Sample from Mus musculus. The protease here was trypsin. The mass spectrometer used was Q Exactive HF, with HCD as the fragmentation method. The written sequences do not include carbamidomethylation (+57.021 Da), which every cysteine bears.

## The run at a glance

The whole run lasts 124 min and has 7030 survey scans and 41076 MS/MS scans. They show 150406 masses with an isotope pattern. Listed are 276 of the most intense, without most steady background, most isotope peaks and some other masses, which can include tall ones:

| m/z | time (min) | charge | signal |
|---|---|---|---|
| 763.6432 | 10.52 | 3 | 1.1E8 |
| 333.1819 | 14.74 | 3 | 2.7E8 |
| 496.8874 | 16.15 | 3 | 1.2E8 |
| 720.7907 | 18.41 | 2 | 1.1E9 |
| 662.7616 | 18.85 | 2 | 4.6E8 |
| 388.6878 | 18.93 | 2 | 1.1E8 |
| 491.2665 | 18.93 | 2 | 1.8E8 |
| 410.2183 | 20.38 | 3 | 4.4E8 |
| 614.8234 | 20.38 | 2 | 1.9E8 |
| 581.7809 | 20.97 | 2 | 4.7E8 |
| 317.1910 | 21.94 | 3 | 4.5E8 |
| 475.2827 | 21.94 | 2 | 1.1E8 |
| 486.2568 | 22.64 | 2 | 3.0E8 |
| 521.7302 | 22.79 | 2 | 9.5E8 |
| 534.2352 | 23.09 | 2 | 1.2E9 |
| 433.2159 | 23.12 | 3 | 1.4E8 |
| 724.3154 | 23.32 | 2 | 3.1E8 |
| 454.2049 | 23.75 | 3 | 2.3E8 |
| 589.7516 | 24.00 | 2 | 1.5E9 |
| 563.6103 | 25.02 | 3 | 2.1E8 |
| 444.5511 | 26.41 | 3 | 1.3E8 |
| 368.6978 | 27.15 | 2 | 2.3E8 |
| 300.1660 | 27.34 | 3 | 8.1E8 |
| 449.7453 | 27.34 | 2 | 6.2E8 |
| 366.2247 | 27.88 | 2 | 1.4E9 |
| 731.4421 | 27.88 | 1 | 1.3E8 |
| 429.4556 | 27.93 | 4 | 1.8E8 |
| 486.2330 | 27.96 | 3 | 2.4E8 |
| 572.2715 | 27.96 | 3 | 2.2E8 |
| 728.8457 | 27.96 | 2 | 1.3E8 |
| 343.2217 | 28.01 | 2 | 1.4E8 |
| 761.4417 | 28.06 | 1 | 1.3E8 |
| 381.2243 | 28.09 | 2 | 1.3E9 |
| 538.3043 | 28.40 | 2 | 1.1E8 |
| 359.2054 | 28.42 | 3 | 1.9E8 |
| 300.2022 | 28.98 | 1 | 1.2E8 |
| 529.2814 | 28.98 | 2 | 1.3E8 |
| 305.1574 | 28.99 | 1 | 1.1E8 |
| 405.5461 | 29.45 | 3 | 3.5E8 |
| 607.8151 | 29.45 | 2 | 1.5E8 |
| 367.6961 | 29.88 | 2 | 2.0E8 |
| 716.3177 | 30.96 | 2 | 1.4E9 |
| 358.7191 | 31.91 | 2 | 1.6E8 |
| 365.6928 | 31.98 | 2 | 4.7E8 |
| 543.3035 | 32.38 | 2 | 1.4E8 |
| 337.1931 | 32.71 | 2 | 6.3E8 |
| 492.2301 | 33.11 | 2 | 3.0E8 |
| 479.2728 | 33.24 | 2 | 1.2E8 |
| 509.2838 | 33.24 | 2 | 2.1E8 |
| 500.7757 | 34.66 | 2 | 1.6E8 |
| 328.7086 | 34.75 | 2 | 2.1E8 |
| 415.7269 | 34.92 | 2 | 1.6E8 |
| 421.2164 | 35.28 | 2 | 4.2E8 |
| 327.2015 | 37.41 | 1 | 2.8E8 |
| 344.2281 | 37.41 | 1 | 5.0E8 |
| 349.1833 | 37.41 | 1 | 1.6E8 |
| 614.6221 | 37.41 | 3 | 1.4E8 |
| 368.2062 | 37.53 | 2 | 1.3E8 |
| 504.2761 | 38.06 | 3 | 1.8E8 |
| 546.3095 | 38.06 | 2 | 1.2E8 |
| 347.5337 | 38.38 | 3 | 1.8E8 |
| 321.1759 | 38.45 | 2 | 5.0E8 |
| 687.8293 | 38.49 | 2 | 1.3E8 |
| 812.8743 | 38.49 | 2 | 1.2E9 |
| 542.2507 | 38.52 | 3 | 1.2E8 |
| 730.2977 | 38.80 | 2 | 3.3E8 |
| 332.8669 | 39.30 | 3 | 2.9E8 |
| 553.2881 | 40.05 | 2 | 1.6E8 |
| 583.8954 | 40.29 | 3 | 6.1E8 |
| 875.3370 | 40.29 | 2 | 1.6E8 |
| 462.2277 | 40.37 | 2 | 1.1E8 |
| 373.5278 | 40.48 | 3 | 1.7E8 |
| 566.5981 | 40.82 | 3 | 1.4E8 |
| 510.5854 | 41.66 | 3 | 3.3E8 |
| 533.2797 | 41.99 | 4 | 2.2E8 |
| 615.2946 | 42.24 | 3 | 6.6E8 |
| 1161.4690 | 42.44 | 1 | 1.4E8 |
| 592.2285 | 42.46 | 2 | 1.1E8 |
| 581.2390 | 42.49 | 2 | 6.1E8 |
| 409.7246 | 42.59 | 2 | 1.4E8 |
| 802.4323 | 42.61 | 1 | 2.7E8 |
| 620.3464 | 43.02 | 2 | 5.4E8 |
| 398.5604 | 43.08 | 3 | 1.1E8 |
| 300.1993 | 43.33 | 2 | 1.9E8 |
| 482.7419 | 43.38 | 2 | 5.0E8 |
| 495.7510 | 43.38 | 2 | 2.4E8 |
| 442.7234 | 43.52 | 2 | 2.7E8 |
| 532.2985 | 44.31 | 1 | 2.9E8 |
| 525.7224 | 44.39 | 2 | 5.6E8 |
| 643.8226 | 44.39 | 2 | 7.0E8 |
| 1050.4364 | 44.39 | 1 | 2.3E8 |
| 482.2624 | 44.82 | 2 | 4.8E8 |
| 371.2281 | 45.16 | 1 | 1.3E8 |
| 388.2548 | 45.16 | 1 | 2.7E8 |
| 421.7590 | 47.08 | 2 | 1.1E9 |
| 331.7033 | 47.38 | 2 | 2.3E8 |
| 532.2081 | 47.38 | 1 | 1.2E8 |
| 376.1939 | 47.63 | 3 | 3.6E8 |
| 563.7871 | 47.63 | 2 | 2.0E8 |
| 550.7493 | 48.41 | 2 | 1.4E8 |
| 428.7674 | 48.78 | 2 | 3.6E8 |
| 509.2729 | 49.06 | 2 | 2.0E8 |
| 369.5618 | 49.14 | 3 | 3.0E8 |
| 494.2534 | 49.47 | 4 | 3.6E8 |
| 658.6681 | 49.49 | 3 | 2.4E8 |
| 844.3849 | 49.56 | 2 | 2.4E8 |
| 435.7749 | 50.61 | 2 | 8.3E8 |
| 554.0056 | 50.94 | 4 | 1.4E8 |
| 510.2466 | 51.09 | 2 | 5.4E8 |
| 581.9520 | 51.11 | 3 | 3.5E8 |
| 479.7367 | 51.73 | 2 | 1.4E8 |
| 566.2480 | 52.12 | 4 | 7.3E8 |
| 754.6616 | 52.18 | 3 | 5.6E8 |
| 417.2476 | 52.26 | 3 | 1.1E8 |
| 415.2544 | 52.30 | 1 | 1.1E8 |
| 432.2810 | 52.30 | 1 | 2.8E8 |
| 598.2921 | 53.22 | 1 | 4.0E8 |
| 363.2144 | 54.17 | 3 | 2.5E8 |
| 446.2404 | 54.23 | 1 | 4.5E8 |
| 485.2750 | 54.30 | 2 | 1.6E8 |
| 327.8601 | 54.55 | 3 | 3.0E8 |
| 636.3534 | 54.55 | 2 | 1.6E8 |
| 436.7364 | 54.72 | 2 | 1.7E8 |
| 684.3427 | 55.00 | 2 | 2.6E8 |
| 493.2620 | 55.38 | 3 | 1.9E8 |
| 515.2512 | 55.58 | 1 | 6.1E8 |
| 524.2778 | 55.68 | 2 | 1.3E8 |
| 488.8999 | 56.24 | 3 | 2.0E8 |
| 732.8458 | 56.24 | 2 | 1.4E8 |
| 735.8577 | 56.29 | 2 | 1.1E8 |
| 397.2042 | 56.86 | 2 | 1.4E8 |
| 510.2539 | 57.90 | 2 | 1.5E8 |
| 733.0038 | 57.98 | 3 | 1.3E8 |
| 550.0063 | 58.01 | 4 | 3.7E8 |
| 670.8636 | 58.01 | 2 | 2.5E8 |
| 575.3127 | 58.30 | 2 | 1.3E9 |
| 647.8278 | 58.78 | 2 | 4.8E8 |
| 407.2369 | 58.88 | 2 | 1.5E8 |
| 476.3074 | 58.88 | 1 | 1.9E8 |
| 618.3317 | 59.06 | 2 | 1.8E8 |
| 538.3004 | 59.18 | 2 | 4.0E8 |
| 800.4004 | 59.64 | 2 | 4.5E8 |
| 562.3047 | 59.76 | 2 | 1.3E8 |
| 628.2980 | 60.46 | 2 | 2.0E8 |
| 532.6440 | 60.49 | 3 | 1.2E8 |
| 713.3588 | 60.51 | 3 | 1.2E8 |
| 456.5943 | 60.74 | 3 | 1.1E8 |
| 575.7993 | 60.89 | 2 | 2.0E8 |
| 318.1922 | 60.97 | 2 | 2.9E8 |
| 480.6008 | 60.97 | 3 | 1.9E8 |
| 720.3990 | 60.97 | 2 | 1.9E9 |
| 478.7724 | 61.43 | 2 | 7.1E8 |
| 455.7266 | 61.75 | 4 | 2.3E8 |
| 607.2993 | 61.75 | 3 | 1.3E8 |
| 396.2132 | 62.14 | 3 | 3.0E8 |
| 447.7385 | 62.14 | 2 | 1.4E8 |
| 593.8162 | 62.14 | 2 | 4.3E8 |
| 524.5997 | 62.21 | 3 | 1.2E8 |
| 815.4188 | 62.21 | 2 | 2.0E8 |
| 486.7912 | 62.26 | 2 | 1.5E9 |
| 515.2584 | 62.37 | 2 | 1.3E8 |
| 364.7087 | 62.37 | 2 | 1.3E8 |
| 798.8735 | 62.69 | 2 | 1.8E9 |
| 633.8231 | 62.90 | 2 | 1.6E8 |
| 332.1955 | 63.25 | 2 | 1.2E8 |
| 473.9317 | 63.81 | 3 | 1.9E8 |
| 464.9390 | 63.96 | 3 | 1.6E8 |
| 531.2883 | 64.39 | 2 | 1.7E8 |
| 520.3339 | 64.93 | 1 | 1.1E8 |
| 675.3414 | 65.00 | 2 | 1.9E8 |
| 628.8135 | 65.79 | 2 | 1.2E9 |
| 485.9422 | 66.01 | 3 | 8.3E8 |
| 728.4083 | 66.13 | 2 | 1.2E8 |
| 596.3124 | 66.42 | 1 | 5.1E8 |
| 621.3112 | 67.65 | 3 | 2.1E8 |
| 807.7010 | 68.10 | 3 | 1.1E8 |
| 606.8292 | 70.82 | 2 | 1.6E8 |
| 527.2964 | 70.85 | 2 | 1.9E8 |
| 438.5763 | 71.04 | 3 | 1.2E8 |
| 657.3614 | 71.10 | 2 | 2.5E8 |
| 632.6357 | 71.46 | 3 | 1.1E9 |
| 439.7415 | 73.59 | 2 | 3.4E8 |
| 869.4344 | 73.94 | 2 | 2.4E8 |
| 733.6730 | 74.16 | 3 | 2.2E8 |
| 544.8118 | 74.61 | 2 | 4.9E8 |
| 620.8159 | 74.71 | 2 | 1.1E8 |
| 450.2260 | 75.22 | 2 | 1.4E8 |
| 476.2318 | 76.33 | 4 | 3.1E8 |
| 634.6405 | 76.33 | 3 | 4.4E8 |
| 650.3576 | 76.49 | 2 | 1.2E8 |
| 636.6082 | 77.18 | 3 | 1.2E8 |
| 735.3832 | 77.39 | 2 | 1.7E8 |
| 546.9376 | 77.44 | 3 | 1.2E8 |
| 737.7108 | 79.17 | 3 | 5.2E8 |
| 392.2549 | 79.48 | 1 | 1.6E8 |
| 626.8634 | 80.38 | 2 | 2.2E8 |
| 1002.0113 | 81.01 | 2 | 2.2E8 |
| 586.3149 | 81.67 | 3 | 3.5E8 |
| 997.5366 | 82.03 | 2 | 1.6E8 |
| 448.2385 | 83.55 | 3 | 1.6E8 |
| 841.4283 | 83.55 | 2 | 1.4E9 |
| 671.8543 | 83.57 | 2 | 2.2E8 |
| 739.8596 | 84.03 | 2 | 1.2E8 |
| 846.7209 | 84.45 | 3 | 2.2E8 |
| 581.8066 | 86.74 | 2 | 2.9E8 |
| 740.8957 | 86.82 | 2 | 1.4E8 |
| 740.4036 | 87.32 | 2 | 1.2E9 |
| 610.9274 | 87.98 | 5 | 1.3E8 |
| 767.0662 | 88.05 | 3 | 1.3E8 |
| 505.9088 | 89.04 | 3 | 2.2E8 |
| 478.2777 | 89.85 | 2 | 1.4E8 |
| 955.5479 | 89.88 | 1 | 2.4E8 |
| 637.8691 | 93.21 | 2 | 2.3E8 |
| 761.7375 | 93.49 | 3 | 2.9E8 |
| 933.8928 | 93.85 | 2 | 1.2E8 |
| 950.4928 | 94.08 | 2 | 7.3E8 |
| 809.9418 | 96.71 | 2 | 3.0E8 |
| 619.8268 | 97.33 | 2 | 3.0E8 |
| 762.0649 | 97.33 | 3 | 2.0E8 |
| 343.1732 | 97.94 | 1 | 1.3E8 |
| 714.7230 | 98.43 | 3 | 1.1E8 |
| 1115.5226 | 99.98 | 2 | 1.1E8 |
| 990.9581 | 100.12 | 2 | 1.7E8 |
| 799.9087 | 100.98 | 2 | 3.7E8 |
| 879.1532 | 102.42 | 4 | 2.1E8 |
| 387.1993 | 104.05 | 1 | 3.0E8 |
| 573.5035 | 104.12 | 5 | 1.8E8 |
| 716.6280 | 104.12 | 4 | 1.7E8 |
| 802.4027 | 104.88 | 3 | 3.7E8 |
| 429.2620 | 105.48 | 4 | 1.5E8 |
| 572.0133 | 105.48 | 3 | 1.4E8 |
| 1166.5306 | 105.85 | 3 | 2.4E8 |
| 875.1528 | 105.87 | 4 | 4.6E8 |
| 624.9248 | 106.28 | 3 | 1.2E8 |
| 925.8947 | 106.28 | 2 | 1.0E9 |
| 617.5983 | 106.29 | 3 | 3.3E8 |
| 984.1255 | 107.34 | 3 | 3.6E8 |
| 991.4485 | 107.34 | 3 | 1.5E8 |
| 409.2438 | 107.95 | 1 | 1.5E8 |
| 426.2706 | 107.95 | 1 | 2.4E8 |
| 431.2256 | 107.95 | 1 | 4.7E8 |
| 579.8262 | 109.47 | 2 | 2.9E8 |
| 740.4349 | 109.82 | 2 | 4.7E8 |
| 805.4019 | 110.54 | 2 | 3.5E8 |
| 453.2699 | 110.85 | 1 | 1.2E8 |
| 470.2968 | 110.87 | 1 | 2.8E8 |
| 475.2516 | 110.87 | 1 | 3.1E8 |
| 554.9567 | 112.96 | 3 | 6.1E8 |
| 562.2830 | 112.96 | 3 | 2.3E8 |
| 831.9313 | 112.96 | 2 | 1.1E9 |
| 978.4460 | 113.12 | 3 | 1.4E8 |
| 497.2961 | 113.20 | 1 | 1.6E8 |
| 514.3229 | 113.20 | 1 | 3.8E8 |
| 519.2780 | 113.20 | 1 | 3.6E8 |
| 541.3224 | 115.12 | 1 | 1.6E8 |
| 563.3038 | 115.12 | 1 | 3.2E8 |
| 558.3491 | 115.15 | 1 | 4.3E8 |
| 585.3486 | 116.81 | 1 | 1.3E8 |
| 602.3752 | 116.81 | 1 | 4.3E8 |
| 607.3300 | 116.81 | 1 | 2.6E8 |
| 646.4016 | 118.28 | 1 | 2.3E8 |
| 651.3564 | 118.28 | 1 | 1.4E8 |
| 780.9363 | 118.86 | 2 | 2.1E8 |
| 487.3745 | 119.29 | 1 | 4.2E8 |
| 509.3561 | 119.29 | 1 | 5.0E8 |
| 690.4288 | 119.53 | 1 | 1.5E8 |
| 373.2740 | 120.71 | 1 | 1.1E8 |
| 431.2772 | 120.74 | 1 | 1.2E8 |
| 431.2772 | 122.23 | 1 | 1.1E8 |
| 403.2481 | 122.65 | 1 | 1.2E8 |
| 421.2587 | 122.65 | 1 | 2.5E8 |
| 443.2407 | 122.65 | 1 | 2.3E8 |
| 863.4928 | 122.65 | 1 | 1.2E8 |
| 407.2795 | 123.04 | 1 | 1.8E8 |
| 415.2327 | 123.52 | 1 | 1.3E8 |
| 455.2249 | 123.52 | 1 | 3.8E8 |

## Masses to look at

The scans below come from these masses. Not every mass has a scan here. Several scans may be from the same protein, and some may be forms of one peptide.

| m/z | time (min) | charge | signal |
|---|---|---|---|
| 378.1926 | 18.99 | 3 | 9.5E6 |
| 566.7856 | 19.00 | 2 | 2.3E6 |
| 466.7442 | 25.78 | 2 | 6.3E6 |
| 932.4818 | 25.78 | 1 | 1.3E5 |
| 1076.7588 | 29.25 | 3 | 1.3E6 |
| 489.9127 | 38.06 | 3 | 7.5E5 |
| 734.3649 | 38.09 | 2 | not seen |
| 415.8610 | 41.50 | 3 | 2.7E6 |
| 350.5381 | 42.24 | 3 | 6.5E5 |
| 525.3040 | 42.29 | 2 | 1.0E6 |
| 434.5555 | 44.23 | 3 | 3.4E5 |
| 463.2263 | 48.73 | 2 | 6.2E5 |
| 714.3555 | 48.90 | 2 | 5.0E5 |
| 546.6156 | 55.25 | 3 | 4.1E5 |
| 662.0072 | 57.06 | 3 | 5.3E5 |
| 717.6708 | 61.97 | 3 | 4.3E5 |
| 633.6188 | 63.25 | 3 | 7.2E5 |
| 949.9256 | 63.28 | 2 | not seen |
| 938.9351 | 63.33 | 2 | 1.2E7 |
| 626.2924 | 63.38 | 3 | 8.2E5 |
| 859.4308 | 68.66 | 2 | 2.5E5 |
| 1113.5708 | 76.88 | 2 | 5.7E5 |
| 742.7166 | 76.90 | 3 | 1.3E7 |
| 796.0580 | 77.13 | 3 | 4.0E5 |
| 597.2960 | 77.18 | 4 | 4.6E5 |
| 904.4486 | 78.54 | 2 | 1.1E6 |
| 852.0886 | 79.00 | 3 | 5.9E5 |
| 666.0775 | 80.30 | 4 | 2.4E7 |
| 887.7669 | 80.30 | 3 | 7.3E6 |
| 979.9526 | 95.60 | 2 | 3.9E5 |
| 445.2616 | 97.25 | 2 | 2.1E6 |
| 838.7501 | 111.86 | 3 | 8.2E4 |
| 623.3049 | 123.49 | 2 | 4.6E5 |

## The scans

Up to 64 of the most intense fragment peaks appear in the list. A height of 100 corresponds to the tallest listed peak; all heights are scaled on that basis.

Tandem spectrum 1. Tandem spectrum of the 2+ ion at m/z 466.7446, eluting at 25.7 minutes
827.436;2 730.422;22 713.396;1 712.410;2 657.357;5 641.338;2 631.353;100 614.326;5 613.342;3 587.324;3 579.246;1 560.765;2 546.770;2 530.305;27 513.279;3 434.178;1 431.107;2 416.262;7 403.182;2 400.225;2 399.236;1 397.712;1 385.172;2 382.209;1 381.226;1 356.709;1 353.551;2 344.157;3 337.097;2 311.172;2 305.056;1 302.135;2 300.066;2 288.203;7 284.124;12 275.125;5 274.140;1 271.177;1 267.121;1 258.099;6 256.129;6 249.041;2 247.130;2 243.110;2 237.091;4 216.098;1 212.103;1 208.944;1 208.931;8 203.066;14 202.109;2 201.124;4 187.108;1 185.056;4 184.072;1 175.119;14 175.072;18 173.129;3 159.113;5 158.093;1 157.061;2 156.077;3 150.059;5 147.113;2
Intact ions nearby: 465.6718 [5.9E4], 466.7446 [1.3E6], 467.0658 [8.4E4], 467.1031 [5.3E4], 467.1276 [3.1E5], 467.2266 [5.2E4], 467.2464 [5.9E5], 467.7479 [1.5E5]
Annotated peaks: 175.119 y1 +R; 288.203 y2 +I; 416.262 y3 +Q; 530.305 y4 +N; 631.353 y5 +T; 730.422 y6 +V; 203.066 b2 +DS; 302.135 b3 +V; 403.182 b4 +T; 158.093 y1-NH3; 271.177 y2-NH3; 399.236 y3-NH3; 513.279 y4-NH3; 613.342 y5-H2O; 614.326 y5-NH3; 712.410 y6-H2O; 713.396 y6-NH3; 356.709 y6-H2O++; 400.225 y7-H2O++; 185.056 b2-H2O; 284.124 b3-H2O; 385.172 b4-H2O; 175.072 a2; 274.140 a3; 159.113 int SV-CO; 173.129 int VT-CO; 187.108 int SV; 201.124 int VT; 216.098 int TN; 243.110 int NQ; 344.157 int TNQ
Top hit: DSVTNQIR
Est. probability: 99%

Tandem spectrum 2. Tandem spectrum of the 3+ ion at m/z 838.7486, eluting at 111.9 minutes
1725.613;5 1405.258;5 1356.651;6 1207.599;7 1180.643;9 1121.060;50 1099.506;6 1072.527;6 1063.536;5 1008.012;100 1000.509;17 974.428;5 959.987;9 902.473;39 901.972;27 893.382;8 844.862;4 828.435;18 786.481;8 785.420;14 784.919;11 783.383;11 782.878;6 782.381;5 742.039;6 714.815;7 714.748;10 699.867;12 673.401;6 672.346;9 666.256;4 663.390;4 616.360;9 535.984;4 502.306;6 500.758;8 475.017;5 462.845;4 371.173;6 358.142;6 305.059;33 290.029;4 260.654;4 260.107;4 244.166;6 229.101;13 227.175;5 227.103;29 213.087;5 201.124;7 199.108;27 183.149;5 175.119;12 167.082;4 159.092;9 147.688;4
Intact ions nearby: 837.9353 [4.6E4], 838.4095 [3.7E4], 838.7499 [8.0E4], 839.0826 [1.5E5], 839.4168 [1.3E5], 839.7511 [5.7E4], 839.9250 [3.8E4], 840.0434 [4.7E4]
Annotated peaks: 175.119 y1 +R; 1000.509 y7; 500.758 y7++; 699.867 y11++; 784.919 y13++ +GL; 828.435 y14++ +S; 901.972 y15++ +F; 1008.012 y17++ +PD; 1072.527 y18++ +E; 1121.060 y19++ +P; 371.173 b4; 1063.536 y18-H2O++; 199.108 int PE-CO; 213.087 int PD; 227.103 int PE; 229.101 int MP; 358.142 int MPE; 159.092 immonium W; 785.420 y13++ iso1; 902.473 y15++ iso1
Top hit: AAMPEPDFSGLAVIDWEAWRPR
Est. probability: 90%

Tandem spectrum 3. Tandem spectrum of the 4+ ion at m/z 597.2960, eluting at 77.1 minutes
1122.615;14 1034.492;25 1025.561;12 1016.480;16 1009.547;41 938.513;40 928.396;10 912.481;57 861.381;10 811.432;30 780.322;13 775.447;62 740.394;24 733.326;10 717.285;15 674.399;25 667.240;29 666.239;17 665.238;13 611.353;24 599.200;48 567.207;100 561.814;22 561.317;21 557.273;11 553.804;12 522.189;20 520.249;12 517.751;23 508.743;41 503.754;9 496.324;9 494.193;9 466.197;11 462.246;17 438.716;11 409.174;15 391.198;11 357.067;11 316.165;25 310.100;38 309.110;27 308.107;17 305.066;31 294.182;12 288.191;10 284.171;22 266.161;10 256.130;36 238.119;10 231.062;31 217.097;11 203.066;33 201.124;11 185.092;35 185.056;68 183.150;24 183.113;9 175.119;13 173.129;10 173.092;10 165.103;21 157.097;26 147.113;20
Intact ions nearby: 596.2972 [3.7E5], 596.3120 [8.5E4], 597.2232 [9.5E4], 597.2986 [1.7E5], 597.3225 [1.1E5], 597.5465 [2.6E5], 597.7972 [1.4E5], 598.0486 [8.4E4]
Annotated peaks: 147.113 y1 +K; 284.171 y2 +H; 496.324 y4 +IV; 611.353 y5 +D; 740.394 y6 +E; 811.432 y7 +A; 912.481 y8 +T; 1025.561 y9 +L; 1122.615 y10 +P; 561.814 y10++; 231.062 b2 +DD; 266.161 y2-H2O; 310.100 b3-H2O; 203.066 a2; 238.119 int GTP-H2O; 256.130 int GTP; 520.249 int PDGLH
Top hit: DDPDGLHQLDGTPLTAEDIVHK
Est. probability: 90%

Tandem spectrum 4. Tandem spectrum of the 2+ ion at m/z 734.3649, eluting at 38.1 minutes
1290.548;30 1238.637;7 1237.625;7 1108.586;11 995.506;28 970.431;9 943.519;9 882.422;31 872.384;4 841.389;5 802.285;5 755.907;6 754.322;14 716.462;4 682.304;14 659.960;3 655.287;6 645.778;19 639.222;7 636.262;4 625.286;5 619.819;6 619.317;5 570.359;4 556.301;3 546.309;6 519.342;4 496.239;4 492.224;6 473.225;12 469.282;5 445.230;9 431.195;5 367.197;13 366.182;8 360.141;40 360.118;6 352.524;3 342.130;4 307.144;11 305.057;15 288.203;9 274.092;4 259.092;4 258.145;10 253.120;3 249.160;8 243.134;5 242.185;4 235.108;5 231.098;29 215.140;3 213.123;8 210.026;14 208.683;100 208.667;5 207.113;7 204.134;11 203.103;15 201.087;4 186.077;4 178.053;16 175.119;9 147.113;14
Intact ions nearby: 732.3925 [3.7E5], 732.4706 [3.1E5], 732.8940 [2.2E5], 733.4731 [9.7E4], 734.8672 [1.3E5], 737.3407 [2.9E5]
Annotated peaks: 147.113 y1 +K; 204.134 y2 +G; 367.197 y3 +Y; 496.239 y4 +E; 625.286 y5 +E; 754.322 y6 +E; 882.422 y7 +K; 995.506 y8 +I; 1108.586 y9 +I; 1237.625 y10 +E; 619.317 y10++; 231.098 b2 +TE; 360.141 b3 +E; 473.225 b4 +I; 342.130 b3-H2O; 203.103 a2; 445.230 a4; 619.819 y10++ iso1; 1238.637 y10 iso1
Top hit: TEEIIKEEEYGK
Est. probability: 99%

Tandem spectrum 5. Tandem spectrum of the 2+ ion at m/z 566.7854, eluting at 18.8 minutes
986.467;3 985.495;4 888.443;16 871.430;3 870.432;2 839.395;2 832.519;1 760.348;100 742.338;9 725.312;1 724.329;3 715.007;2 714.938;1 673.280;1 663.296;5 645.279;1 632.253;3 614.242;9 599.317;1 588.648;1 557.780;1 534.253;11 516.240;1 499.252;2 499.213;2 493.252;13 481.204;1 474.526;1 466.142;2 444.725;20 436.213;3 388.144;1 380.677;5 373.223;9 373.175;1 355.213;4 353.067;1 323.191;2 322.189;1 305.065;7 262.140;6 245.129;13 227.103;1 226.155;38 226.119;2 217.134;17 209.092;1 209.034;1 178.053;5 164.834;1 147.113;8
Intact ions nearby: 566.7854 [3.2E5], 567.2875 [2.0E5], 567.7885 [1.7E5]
Annotated peaks: 147.113 y1 +K; 262.140 y2 +D; 534.253 y5 +GSQ; 663.296 y6 +E; 760.348 y7 +P; 380.677 y7++; 888.443 y8 +K; 444.725 y8++; 985.495 y9 +P; 493.252 y9++; 245.129 b2 +FP; 373.223 b3 +K; 599.317 b5 +PE; 871.430 b8 +GSQ; 986.467 b9 +D; 373.175 y3-NH3; 516.240 y5-H2O; 645.279 y6-H2O; 742.338 y7-H2O; 870.432 y8-H2O; 355.213 b3-H2O; 217.134 a2; 557.780 parent-H2O++; 209.092 int PE-H2O; 226.155 int PK; 227.103 int PE; 388.144 int GSQD; 499.213 int PEGSQ; 614.242 int PEGSQD
Top hit: FPKPEGSQDK
Est. probability: 99%

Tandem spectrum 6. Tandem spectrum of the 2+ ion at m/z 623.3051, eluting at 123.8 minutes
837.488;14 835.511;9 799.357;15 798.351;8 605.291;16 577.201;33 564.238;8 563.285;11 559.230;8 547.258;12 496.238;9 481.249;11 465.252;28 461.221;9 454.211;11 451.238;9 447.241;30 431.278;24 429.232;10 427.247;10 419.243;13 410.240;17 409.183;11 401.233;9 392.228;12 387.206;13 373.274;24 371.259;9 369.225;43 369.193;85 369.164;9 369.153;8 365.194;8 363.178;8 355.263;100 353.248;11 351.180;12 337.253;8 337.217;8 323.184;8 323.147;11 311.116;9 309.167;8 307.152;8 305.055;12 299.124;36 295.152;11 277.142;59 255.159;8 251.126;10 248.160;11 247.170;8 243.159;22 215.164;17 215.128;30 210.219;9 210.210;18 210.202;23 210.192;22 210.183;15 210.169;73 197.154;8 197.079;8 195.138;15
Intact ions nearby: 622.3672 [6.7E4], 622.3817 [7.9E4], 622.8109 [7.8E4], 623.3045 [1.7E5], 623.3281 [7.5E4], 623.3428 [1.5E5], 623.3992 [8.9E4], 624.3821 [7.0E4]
Annotated peaks: -
Top hit: none found

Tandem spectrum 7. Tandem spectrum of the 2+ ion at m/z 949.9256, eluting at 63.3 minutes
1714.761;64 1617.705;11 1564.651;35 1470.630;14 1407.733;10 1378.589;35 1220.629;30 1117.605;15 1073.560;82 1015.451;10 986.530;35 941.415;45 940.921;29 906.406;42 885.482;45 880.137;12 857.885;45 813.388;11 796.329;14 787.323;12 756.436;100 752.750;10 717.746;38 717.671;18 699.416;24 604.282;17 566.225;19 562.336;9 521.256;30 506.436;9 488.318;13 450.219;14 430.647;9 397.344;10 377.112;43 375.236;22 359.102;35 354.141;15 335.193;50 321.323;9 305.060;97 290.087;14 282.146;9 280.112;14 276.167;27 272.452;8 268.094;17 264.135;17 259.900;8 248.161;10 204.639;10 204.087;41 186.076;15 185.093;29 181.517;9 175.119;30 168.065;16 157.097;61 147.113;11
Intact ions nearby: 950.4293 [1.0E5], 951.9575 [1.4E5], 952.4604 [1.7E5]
Annotated peaks: 147.113 y1 +K; 248.161 y2 +T; 335.193 y3 +S; 450.219 y4 +D; 521.256 y5 +A; 1470.630 y13; 1617.705 y14 +F; 1714.761 y15 +P; 857.885 y15++; 906.406 y16++ +P; 185.093 b2 +SP; 282.146 b3 +P; 1378.589 b12; 1564.651 b14 +AD; 264.135 b3-H2O; 157.097 a2; 940.921 parent-H2O++; 941.415 parent-NH3++
Top hit: SPPFDNQLNVEDADSTK + a sodium ion in place of a proton (+21.982 Da) (site open)
Est. probability: 90%

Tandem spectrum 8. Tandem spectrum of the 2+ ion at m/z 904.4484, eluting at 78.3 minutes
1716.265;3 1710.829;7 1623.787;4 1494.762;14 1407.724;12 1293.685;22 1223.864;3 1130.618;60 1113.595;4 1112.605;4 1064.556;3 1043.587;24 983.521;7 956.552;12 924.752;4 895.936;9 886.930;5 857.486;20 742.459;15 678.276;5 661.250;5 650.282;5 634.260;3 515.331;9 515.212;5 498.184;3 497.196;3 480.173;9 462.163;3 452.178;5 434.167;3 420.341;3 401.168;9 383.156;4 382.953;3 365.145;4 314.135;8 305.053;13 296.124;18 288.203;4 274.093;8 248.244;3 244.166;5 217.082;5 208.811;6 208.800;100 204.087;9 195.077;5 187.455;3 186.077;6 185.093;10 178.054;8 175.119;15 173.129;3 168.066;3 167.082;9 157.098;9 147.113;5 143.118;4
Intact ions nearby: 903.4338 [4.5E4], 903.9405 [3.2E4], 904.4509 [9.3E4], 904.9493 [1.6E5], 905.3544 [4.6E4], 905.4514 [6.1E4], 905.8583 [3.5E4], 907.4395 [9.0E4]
Annotated peaks: 175.119 y1 +R; 288.203 y2 +L; 515.331 y4 +NL; 742.459 y6 +NL; 857.486 y7 +D; 956.552 y8 +V; 1043.587 y9 +S; 1130.618 y10 +S; 1293.685 y11 +Y; 1407.724 y12 +N; 1494.762 y13 +S; 1623.787 y14 +E; 1710.829 y15 +S; 185.093 b2 +PS; 314.135 b3 +E; 401.168 b4 +S; 515.212 b5 +N; 678.276 b6 +Y; 1112.605 y10-H2O; 1113.595 y10-NH3; 167.082 b2-H2O; 296.124 b3-H2O; 383.156 b4-H2O; 497.196 b5-H2O; 498.184 b5-NH3; 661.250 b6-NH3; 157.098 a2; 650.282 a6; 895.936 parent-NH3++; 217.082 int SE; 365.145 int SNY; 452.178 int SNYS
Top hit: PSESNYSSVDNLNLLR
Est. probability: 99%

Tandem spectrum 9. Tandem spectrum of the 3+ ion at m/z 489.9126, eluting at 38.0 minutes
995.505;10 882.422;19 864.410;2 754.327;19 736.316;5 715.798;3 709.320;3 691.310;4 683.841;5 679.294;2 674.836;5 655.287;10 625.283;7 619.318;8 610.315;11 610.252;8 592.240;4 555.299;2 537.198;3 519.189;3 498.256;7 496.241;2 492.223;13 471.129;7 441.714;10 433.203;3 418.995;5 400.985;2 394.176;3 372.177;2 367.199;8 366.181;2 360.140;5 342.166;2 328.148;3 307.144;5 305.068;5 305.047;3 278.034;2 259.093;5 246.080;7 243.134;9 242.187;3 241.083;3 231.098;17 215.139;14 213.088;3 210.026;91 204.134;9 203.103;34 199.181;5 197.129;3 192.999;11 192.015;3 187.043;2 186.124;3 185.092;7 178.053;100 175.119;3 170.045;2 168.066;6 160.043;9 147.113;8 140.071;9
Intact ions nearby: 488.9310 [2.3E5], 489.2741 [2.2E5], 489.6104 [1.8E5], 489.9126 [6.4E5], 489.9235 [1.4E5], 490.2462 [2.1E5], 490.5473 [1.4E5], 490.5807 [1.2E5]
The same neutral mass as scan 4, at another charge and at about the same time. Shared peaks include scan 4's y2, y3, y4, y5, y6, y7, y8 and y10++.
Annotated peaks: 147.113 y1 +K; 204.134 y2 +G; 367.199 y3 +Y; 496.241 y4 +E; 625.283 y5 +E; 754.327 y6 +E; 882.422 y7 +K; 441.714 y7++; 995.505 y8 +I; 498.256 y8++; 619.318 y10++ +EI; 683.841 y11++ +E; 231.098 b2 +TE; 360.140 b3 +E; 186.124 y2-H2O; 736.316 y6-H2O; 864.410 y7-H2O; 433.203 y7-NH3++; 610.315 y10-H2O++; 674.836 y11-H2O++; 213.088 b2-H2O; 203.103 a2; 372.177 int EEI
Top hit: TEEIIKEEEYGK
Est. probability: 99%

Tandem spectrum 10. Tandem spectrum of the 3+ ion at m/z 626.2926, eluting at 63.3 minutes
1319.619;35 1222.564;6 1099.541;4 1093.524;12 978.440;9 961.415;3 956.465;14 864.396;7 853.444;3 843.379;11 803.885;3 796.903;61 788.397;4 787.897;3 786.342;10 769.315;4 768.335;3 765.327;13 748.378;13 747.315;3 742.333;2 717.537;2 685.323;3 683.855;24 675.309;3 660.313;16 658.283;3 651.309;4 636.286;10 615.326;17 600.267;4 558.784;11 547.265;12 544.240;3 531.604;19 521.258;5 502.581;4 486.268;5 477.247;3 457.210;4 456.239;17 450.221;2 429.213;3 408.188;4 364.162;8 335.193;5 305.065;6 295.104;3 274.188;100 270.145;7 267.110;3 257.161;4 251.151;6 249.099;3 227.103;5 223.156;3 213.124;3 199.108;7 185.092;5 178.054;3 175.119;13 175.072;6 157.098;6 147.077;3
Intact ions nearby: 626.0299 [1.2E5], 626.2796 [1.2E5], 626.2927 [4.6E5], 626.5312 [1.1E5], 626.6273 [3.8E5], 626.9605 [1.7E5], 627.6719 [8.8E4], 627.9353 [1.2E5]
Against scan 7, this peptide measures about 21.98 Da lighter. Shared peaks include scan 7's b2, y3, y4 and y5.
Annotated peaks: 335.193 y3 +STK; 450.221 y4 +D; 521.258 y5 +A; 636.286 y6 +D; 765.327 y7 +E; 864.396 y8 +V; 978.440 y9 +N; 185.092 b2 +SP; 429.213 b4 +PF; 544.240 b5 +D; 658.283 b6 +N; 786.342 b7 +Q; 747.315 y7-H2O; 961.415 y9-NH3; 768.335 b7-H2O; 769.315 b7-NH3; 157.098 a2
Top hit: SPPFDNQLNVEDADSTK
Est. probability: 99%

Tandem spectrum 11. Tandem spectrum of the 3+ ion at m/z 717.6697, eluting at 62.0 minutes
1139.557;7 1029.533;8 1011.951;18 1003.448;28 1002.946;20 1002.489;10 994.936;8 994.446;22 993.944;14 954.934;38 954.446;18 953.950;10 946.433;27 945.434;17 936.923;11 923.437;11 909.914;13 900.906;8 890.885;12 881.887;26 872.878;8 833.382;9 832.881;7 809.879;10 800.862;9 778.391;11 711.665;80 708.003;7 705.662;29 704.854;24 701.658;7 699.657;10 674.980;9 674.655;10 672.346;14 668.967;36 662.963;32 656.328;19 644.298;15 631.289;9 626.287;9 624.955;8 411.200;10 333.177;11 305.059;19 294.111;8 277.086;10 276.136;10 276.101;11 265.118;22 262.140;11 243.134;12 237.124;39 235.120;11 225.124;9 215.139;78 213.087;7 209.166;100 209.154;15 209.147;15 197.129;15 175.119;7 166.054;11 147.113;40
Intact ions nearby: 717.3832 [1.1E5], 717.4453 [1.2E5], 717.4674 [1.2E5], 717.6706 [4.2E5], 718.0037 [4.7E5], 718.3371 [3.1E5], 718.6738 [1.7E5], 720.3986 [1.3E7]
Annotated peaks: 147.113 y1 +K; 262.140 y2 +D; 333.177 y3 +A; 954.934 y17++; 674.655 y18+++ +L; 243.134 b2 +EL; 809.879 b14++; 909.914 b16++ +AE; 945.434 b17++ +A; 1002.946 b18++ +D; 225.124 b2-H2O; 800.862 b14-H2O++; 900.906 b16-H2O++; 936.923 b17-NH3++; 993.944 b18-H2O++; 215.139 a2; 711.665 parent-H2O+++; 994.446 b18-H2O++ iso1; 1003.448 b18++ iso1
Top hit: ELSAERPLNEQIAEAEADK, carrying a calcium ion in place of two protons (+37.947 Da) at an undetermined site
Est. probability: 25%

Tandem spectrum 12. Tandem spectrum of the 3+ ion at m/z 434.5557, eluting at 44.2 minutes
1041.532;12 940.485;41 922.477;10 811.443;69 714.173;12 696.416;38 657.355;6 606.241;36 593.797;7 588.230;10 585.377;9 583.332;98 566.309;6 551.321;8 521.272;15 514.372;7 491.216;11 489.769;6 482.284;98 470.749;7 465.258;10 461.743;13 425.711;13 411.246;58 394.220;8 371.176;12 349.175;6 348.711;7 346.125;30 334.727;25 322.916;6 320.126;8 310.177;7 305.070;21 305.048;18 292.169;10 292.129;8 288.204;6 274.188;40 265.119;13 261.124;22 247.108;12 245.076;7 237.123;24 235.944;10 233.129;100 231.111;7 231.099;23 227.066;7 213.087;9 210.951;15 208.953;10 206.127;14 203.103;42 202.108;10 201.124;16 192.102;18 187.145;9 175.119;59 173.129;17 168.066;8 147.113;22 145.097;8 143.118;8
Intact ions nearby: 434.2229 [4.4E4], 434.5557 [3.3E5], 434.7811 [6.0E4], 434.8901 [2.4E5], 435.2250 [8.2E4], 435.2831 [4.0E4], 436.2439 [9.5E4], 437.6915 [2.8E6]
Annotated peaks: 175.119 y1 +R; 274.188 y2 +V; 411.246 y3 +H; 206.127 y3++; 482.284 y4 +A; 583.332 y5 +T; 292.169 y5++; 696.416 y6 +L; 348.711 y6++; 811.443 y7 +D; 940.485 y8 +E; 470.749 y8++; 1041.532 y9 +T; 521.272 y9++; 261.124 b2 +PY; 491.216 b4 +TE; 606.241 b5 +D; 394.220 y3-NH3; 465.258 y4-NH3; 566.309 y5-NH3; 922.477 y8-H2O; 461.743 y8-H2O++; 593.797 y10-H2O++; 588.230 b5-H2O; 233.129 a2; 203.103 int TE-CO; 213.087 int TE-H2O; 227.066 int ED-H2O; 231.099 int TE; 237.123 int YT-CO; 245.076 int ED; 247.108 int YT-H2O; 265.119 int YT; 346.125 int TED
Top hit: PYTEDLTAHVR
Est. probability: 99%

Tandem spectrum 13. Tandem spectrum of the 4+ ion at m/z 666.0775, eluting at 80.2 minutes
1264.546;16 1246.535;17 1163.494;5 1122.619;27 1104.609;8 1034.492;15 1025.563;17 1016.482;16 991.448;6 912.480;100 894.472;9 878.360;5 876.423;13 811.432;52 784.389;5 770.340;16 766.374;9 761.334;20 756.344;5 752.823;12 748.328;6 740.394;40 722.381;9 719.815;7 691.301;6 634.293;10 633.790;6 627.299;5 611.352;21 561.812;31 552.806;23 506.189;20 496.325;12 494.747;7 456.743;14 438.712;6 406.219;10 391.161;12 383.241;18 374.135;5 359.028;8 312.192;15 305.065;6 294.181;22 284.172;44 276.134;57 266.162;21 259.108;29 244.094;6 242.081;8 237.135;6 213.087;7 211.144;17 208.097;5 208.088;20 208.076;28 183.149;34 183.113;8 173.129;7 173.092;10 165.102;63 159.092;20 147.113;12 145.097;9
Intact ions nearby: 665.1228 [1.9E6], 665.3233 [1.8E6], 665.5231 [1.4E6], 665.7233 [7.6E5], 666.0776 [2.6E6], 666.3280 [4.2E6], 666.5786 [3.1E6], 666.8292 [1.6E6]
Against scan 3, the neutral mass is about 275.13 Da heavier. Shared peaks include that scan's y4, y5, y6, y7, y8, y9, y10 and y10++. Shifted by that mass: that scan's b2 to 506.189 (b4 here).
Annotated peaks: 147.113 y1 +K; 284.172 y2 +H; 383.241 y3 +V; 496.325 y4 +I; 611.352 y5 +D; 740.394 y6 +E; 811.432 y7 +A; 406.219 y7++; 912.480 y8 +T; 456.743 y8++; 1025.563 y9 +L; 1122.619 y10 +P; 561.812 y10++; 276.134 b2 +FQ; 391.161 b3 +D; 506.189 b4 +D; 633.790 b11++; 691.301 b12++ +D; 719.815 b13++ +G; 770.340 b14++ +T; 266.162 y2-H2O; 722.381 y6-H2O; 894.472 y8-H2O; 1104.609 y10-H2O; 552.806 y10-H2O++; 259.108 b2-NH3; 374.135 b3-NH3; 761.334 b14-H2O++; 145.097 int TA-CO; 173.092 int TA; 183.149 int PL-CO; 211.144 int PL; 213.087 int DP; 237.135 int VH; 244.094 int QD; 294.181 int TPL-H2O; 312.192 int TPL; 627.299 int PLTAED
Top hit: FQDDPDGLHQLDGTPLTAEDIVHK
Est. probability: 99%

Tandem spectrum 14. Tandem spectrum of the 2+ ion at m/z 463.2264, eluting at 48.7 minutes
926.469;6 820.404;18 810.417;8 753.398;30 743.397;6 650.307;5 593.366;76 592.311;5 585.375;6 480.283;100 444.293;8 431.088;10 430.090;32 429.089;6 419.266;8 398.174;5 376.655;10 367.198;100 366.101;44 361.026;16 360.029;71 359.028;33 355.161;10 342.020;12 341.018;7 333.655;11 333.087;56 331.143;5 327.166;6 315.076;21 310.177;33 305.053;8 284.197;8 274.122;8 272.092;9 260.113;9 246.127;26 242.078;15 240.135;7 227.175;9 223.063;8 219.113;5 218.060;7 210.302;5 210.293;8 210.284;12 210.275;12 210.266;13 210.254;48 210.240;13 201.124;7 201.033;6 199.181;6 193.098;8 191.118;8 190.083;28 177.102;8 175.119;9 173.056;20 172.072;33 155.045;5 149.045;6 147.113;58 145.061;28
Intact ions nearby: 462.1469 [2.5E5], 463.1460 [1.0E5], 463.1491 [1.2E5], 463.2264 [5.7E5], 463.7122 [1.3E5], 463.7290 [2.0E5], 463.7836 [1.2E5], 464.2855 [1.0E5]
Annotated peaks: 147.113 y1 +K; 310.177 y2 +Y; 367.198 y3 +G; 480.283 y4 +L; 593.366 y5 +I; 753.398 y6 +C; 810.417 y7 +G; 173.056 b2 +DG; 333.087 b3 +C; 155.045 b2-H2O; 315.076 b3-H2O; 145.061 a2; 199.181 int IL-CO; 218.060 int GC; 227.175 int IL; 246.127 int CI-CO; 274.122 int CI; 284.197 int ILG; 331.143 int GCI
Top hit: DGCILGYK
Est. probability: 99%

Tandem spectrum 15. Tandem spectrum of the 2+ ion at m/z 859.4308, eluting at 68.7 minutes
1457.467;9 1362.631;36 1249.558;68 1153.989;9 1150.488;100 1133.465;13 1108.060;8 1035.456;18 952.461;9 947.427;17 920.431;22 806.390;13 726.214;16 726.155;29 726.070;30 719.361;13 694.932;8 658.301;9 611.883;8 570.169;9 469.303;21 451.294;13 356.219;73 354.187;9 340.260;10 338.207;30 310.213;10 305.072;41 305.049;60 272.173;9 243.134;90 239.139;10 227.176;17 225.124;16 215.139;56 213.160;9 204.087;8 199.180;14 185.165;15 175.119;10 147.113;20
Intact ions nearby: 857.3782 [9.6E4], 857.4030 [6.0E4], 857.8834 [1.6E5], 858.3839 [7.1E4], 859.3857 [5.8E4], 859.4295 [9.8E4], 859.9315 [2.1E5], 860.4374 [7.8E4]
Annotated peaks: 147.113 y1 +K; 719.361 y6; 806.390 y7 +S; 920.431 y8 +N; 1035.456 y9 +D; 1150.488 y10 +D; 1249.558 y11 +V; 1362.631 y12 +L; 243.134 b2 +EI; 356.219 b3 +I; 469.303 b4 +L; 1133.465 y10-NH3; 225.124 b2-H2O; 338.207 b3-H2O; 451.294 b4-H2O; 215.139 a2; 185.165 int LV-CO; 199.180 int II-CO; 213.160 int LV; 227.176 int II; 340.260 int IIL
Top hit: EIILVDDNSSNEELK
Est. probability: 99%

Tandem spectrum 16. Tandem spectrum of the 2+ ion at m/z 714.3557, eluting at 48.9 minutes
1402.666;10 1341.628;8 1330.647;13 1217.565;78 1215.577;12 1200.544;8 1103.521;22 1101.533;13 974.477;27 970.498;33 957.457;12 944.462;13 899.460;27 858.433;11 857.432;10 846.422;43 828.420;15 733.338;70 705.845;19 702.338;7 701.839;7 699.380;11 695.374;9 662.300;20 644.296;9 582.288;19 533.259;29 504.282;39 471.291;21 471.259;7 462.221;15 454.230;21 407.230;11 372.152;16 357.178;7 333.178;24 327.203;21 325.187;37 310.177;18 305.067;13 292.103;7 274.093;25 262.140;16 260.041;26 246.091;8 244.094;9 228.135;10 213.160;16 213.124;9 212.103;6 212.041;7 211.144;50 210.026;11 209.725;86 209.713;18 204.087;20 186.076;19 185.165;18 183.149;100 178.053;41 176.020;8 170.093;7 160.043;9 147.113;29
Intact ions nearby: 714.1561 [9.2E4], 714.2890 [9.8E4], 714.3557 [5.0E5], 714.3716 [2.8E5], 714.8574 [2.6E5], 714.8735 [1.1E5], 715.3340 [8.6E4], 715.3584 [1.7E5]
Annotated peaks: 147.113 y1 +K; 262.140 y2 +D; 333.178 y3 +A; 462.221 y4 +E; 533.259 y5 +A; 662.300 y6 +E; 733.338 y7 +A; 846.422 y8 +I; 974.477 y9 +Q; 1103.521 y10 +E; 1217.565 y11 +N; 1330.647 y12 +L; 211.144 b2 +PL; 325.187 b3 +N; 454.230 b4 +E; 582.288 b5 +Q; 695.374 b6 +I; 957.457 y9-NH3; 1200.544 y11-NH3; 183.149 a2; 705.845 parent-NH3++; 228.135 int LN; 244.094 int NE; 357.178 int LNE; 372.152 int NEQ
Top hit: PLNEQIAEAEADK
Est. probability: 99%

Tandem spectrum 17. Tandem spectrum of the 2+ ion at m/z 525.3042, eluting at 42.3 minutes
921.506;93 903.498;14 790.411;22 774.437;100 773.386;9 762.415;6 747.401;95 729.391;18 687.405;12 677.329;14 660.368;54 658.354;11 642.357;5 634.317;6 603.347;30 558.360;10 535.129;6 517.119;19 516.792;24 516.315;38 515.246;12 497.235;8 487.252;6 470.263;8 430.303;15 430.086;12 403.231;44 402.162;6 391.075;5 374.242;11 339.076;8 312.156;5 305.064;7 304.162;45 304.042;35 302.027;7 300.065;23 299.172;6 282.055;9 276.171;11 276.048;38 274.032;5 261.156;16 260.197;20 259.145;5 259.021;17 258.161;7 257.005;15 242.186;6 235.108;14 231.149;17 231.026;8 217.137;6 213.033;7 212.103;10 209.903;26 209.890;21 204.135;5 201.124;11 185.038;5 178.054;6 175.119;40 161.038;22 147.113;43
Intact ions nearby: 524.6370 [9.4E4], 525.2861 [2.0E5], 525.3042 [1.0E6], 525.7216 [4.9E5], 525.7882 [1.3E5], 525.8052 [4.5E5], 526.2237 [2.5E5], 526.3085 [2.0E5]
Annotated peaks: 147.113 y1 +K; 260.197 y2 +L; 430.303 y4 +GL; 558.360 y5 +Q; 687.405 y6 +E; 774.437 y7 +S; 921.506 y8 +F; 276.171 b2 +KF; 677.329 b6; 790.411 b7 +L; 903.498 b8 +L; 242.186 y2-H2O; 258.161 b2-H2O; 259.145 b2-NH3; 773.386 b7-NH3; 762.415 a7; 516.792 parent-NH3++; 299.172 int QGL; 402.162 int SEQG
Top hit: KFSEQGLLK
Est. probability: 99%

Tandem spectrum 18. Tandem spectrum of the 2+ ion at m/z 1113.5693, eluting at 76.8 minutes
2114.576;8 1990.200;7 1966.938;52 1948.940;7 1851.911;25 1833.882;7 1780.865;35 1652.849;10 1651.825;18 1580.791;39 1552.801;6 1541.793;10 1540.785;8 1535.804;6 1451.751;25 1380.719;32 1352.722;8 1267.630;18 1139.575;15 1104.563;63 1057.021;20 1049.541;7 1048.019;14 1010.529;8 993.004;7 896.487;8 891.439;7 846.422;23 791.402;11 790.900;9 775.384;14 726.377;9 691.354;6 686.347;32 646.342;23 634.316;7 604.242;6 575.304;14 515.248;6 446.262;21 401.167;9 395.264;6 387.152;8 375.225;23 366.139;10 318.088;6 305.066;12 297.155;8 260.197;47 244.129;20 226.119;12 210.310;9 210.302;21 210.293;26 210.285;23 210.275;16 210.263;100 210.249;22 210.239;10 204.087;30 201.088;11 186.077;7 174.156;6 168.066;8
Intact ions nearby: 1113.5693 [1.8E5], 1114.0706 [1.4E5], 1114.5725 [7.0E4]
Annotated peaks: 260.197 y2 +KI; 375.225 y3 +D; 446.262 y4 +A; 575.304 y5 +E; 646.342 y6 +A; 775.384 y7 +E; 846.422 y8 +A; 1540.785 y14; 686.347 b6; 896.487 b8 +PL; 1010.529 b9 +N; 1139.575 b10 +E; 1267.630 b11 +Q; 634.316 b11++; 1380.719 b12 +I; 1451.751 b13 +A; 726.377 b13++; 1580.791 b14 +E; 790.900 b14++; 1651.825 b15 +A; 1780.865 b16 +E; 1851.911 b17 +A; 1966.938 b18 +D; 1048.019 b19++ +K; 1948.940 b18-H2O; 1352.722 a12; 1552.801 a14; 1104.563 parent-H2O++; 201.088 int AE; 244.129 int DK; 387.152 int AEAD; 401.167 int AEAE; 791.402 b14++ iso1; 1541.793 y14 iso1
Top hit: ELSAERPLNEQIAEAEADKI
Est. probability: 98%

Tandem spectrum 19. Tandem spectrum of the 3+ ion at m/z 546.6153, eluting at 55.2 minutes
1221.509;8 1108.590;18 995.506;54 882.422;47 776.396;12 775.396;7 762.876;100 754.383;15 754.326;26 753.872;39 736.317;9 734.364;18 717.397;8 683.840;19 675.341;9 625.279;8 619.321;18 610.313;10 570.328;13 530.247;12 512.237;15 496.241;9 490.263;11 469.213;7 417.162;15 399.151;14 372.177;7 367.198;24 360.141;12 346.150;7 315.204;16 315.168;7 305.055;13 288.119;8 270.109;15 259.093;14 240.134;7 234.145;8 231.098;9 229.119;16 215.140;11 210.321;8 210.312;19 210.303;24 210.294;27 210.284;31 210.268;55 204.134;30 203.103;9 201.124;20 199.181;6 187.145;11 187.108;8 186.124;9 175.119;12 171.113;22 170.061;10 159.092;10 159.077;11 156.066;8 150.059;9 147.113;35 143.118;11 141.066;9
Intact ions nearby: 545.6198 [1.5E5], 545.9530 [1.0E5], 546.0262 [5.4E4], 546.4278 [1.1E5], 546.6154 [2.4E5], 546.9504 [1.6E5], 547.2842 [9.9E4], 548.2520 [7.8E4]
Relative to scan 9, the neutral mass is about 170.11 Da heavier. The peaks in common include that scan's y3, y4, y5, y6, y7, y8, y10++ and y11++. Shifted by that mass: scan 9's b3 to 530.247 (b5 here).
Annotated peaks: 147.113 y1 +K; 204.134 y2 +G; 367.198 y3 +Y; 496.241 y4 +E; 625.279 y5 +E; 754.326 y6 +E; 882.422 y7 +K; 995.506 y8 +I; 1108.590 y9 +I; 619.321 y10++ +E; 683.840 y11++ +E; 734.364 y12++ +T; 762.876 y13++ +G; 171.113 b2 +IG; 530.247 b5 +TEE; 186.124 y2-H2O; 187.108 y2-NH3; 736.317 y6-H2O; 610.313 y10-H2O++; 753.872 y13-H2O++; 512.237 b5-H2O; 143.118 a2; 141.066 int GT-H2O; 159.077 int GT; 203.103 int TE-CO; 231.098 int TE; 259.093 int EE; 270.109 int GTE-H2O; 288.119 int GTE; 360.141 int TEE; 372.177 int EEI; 417.162 int GTEE
Top hit: IGTEEIIKEEEYGK
Est. probability: 99%

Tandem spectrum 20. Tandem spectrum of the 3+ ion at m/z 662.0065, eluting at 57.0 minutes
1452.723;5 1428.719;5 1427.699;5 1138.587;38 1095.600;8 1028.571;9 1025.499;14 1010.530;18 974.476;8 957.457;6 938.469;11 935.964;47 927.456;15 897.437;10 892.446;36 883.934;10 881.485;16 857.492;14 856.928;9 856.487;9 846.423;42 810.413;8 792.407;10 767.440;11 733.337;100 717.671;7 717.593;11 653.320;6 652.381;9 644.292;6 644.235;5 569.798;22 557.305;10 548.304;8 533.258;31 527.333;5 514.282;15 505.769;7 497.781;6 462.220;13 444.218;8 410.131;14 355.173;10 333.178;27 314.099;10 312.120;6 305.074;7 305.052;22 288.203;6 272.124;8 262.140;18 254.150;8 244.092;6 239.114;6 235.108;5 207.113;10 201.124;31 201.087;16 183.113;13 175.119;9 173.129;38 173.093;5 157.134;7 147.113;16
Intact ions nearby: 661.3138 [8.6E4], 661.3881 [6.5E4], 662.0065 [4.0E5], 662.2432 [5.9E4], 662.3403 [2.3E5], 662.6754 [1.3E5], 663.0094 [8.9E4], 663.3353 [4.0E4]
Compared with scan 18, this peptide measures about 242.13 Da lighter. Moved by the same mass: that scan's b12 to 1138.587 (b10 here), y5 to 333.178 (y3 here), y7 to 533.258 (y5 here).
Annotated peaks: 147.113 y1 +K; 262.140 y2 +D; 333.178 y3 +A; 462.220 y4 +E; 533.258 y5 +A; 733.337 y7 +AE; 846.423 y8 +I; 974.476 y9 +Q; 1427.699 y13; 792.407 y14++ +R; 856.928 y15++ +E; 892.446 y16++ +A; 935.964 y17++ +S; 201.124 b2 +LS; 557.305 b5 +AER; 767.440 b7 +PL; 881.485 b8 +N; 1010.530 b9 +E; 505.769 b9++; 1138.587 b10 +Q; 569.798 b10++; 644.292 y6-H2O; 957.457 y9-NH3; 883.934 y16-NH3++; 927.456 y17-NH3++; 183.113 b2-H2O; 254.150 b3-H2O; 173.129 a2; 173.093 int AE-CO; 201.087 int AE; 244.092 int NE; 272.124 int AEA; 444.218 int SAER
Top hit: LSAERPLNEQIAEAEADK
Est. probability: 99%

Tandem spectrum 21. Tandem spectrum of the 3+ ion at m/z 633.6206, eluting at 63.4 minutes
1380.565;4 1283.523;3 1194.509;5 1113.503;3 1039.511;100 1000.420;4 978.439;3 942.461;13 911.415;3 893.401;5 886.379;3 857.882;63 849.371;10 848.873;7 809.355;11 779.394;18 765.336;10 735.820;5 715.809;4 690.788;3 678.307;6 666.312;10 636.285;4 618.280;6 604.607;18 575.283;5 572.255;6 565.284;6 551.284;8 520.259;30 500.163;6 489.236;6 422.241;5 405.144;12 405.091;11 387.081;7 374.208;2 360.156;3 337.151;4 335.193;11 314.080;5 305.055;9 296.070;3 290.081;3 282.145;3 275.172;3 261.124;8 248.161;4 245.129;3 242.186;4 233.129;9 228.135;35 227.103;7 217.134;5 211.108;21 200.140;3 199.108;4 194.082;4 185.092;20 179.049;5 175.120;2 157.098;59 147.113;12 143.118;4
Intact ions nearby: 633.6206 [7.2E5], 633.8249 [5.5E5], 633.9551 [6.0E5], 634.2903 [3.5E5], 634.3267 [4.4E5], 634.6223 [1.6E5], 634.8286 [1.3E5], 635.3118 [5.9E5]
The same neutral mass as scan 7, in a different charge state and at about the same time. Recurring here: that scan's b2, b3, y1, y2, y3 and y15++.
Annotated peaks: 147.113 y1 +K; 248.161 y2 +T; 335.193 y3 +S; 636.285 y6 +DAD; 886.379 y8 +VE[Cation:Na]; 1000.420 y9 +N; 1113.503 y10 +L; 678.307 y12++ +NQ; 735.820 y13++ +D; 809.355 y14++ +F; 857.882 y15++ +P; 572.255 y15+++; 604.607 y16+++ +P; 185.092 b2 +SP; 282.145 b3 +P; 618.280 y6-H2O; 848.873 y15-H2O++; 849.371 y15-NH3++; 157.098 a2; 360.156 int PFD
Top hit: SPPFDNQLNVEDADSTK with a sodium ion in place of a proton (+21.982 Da); the site is not settled
Est. probability: 90%

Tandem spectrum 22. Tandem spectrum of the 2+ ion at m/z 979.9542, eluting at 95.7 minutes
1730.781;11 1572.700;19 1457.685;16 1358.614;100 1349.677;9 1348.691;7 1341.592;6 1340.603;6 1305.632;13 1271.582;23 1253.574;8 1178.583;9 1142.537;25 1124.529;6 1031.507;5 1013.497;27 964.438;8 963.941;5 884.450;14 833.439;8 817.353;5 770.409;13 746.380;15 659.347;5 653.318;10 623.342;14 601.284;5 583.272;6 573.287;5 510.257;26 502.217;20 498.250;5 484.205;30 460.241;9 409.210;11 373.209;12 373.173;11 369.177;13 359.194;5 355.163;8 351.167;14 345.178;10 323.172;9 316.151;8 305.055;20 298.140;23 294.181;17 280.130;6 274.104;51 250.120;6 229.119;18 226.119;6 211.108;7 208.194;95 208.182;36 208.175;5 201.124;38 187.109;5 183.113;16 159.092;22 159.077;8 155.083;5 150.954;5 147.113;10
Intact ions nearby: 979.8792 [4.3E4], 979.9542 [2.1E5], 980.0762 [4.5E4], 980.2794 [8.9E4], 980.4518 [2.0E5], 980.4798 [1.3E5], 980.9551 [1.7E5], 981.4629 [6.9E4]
Annotated peaks: 147.113 y1 +K; 294.181 y2 +F; 409.210 y3 +D; 510.257 y4 +T; 623.342 y5 +L; 770.409 y6 +F; 884.450 y7 +N; 1013.497 y8 +E; 1142.537 y9 +E; 1271.582 y10 +E; 1358.614 y11 +S; 1457.685 y12 +V; 1572.700 y13 +D; 1730.781 y15 +SA; 229.119 b2 +EV; 316.151 b3 +S; 502.217 b5 +AD; 601.284 b6 +V; 817.353 b8 +SE; 498.250 y8-H2O++; 1124.529 y9-H2O; 1253.574 y10-H2O; 1340.603 y11-H2O; 1341.592 y11-NH3; 211.108 b2-H2O; 298.140 b3-H2O; 369.177 b4-H2O; 484.205 b5-H2O; 583.272 b6-H2O; 201.124 a2; 573.287 a6; 159.077 int SA; 187.109 int VS; 274.104 int SAD; 373.173 int VSAD
Top hit: EVSADVSEEENFLTDFK
Est. probability: 99%

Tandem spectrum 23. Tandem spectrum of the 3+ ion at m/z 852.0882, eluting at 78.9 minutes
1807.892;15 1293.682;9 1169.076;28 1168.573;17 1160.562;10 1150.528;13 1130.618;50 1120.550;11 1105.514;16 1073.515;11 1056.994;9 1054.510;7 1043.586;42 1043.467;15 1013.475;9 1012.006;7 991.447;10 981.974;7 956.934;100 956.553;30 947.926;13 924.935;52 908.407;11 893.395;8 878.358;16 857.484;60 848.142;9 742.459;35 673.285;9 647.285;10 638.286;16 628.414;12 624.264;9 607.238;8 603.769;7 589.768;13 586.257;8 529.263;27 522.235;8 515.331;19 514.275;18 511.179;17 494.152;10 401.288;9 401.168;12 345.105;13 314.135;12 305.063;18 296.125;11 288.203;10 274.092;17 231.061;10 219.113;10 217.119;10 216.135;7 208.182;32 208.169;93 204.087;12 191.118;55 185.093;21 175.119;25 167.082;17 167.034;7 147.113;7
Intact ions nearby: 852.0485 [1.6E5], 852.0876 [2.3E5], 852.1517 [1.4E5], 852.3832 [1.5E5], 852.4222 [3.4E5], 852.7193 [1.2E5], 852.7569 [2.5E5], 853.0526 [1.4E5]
Relative to scan 8, this peptide measures about 746.36 Da heavier. The peaks in common include scan 8's y2, y4, y6, y7, y8, y9, y10 and y11.
Annotated peaks: 175.119 y1 +R; 288.203 y2 +L; 401.288 y3 +L; 515.331 y4 +N; 628.414 y5 +L; 742.459 y6 +N; 857.484 y7 +D; 956.553 y8 +V; 1043.586 y9 +S; 1130.618 y10 +S; 1293.682 y11 +Y; 1807.892 y16; 1012.006 y18++ +SK; 1168.573 y21++ +PSE; 219.113 b2 +AF; 1043.467 b10-NH3; 522.235 b10-NH3++; 191.118 a2; 296.125 int PSE-H2O; 314.135 int PSE; 401.168 int PSES; 529.263 int PSESK; 1169.076 y21++ iso1
Top hit: AFPSESKPSESNYSSVDNLNLLR
Est. probability: 99%

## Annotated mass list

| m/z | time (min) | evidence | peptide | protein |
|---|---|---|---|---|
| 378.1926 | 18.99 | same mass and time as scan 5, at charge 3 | FPKPEGSQDK | Scg3 |
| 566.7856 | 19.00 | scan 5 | FPKPEGSQDK | Scg3 |
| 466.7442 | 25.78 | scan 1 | DSVTNQIR | Ptprz1 |
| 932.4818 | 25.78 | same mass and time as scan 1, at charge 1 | DSVTNQIR | Ptprz1 |
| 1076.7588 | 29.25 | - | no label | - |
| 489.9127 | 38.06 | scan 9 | TEEIIKEEEYGK | Ptprz1 |
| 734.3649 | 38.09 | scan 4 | TEEIIKEEEYGK | Ptprz1 |
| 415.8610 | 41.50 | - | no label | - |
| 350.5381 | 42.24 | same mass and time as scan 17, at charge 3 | KFSEQGLLK | Ptprz1 |
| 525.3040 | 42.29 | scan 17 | KFSEQGLLK | Ptprz1 |
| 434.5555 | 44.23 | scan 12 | PYTEDLTAHVR | Galnt18 |
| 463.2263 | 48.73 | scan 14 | DGCILGYK | Sort1 |
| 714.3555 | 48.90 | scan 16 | PLNEQIAEAEADK | Scg3 |
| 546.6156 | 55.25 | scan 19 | IGTEEIIKEEEYGK | Ptprz1 |
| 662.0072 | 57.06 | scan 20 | LSAERPLNEQIAEAEADK | Scg3 |
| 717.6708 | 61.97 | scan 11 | ELSAERPLNEQIAEAEADK + a calcium ion in place of two protons (+37.947 Da) (site open) (only a guess) | Scg3, if the peptide is right |
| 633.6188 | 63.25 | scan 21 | SPPFDNQLNVEDADSTK + a sodium ion in place of a proton (+21.982 Da) (site open) | Scg3 |
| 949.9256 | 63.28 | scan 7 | SPPFDNQLNVEDADSTK with a sodium ion in place of a proton (+21.982 Da); the site is not settled | Scg3 |
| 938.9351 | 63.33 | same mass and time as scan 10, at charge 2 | SPPFDNQLNVEDADSTK | Scg3 |
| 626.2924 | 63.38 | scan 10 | SPPFDNQLNVEDADSTK | Scg3 |
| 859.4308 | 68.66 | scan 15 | EIILVDDNSSNEELK | Galnt18 |
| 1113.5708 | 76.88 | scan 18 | ELSAERPLNEQIAEAEADKI | Scg3 |
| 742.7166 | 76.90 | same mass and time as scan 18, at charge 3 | ELSAERPLNEQIAEAEADKI | Scg3 |
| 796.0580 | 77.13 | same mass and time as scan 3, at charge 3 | DDPDGLHQLDGTPLTAEDIVHK | Scg3 |
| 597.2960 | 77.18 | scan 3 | DDPDGLHQLDGTPLTAEDIVHK | Scg3 |
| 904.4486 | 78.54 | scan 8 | PSESNYSSVDNLNLLR | Scg3 |
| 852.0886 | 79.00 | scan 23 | AFPSESKPSESNYSSVDNLNLLR | Scg3 |
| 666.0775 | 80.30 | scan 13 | FQDDPDGLHQLDGTPLTAEDIVHK | Scg3 |
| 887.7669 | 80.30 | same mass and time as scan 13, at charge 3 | FQDDPDGLHQLDGTPLTAEDIVHK | Scg3 |
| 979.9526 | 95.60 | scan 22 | EVSADVSEEENFLTDFK | Ptprz1 |
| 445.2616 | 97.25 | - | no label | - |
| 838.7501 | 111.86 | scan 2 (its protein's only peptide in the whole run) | AAMPEPDFSGLAVIDWEAWRPR | Hyal1 (rests on one peptide) |
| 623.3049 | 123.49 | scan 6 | no label | - |

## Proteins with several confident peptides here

- Scans 1, 4, 9, 17, 19 and 22: 5 peptides of Receptor-type tyrosine-protein phosphatase zeta (Ptprz1, B9EKR1). These scans cover residues 422-435, 448-455, 570-586 and 1275-1283 of its 2312 residues.
- Scans 3, 5, 7, 8, 10, 13, 16, 18, 20, 21 and 23: 9 peptides of Secretogranin-3 (Scg3, P47867). These scans cover residues 23-32, 38-57, 60-82, 99-115 and 134-157 of its 471 residues. Scan 11 may belong here too.
- Scans 12 and 15: 2 peptides of Polypeptide N-acetylgalactosaminyltransferase 18 (Galnt18, Q8K1B9). These scans cover residues 188-202 and 404-414 of its 622 residues.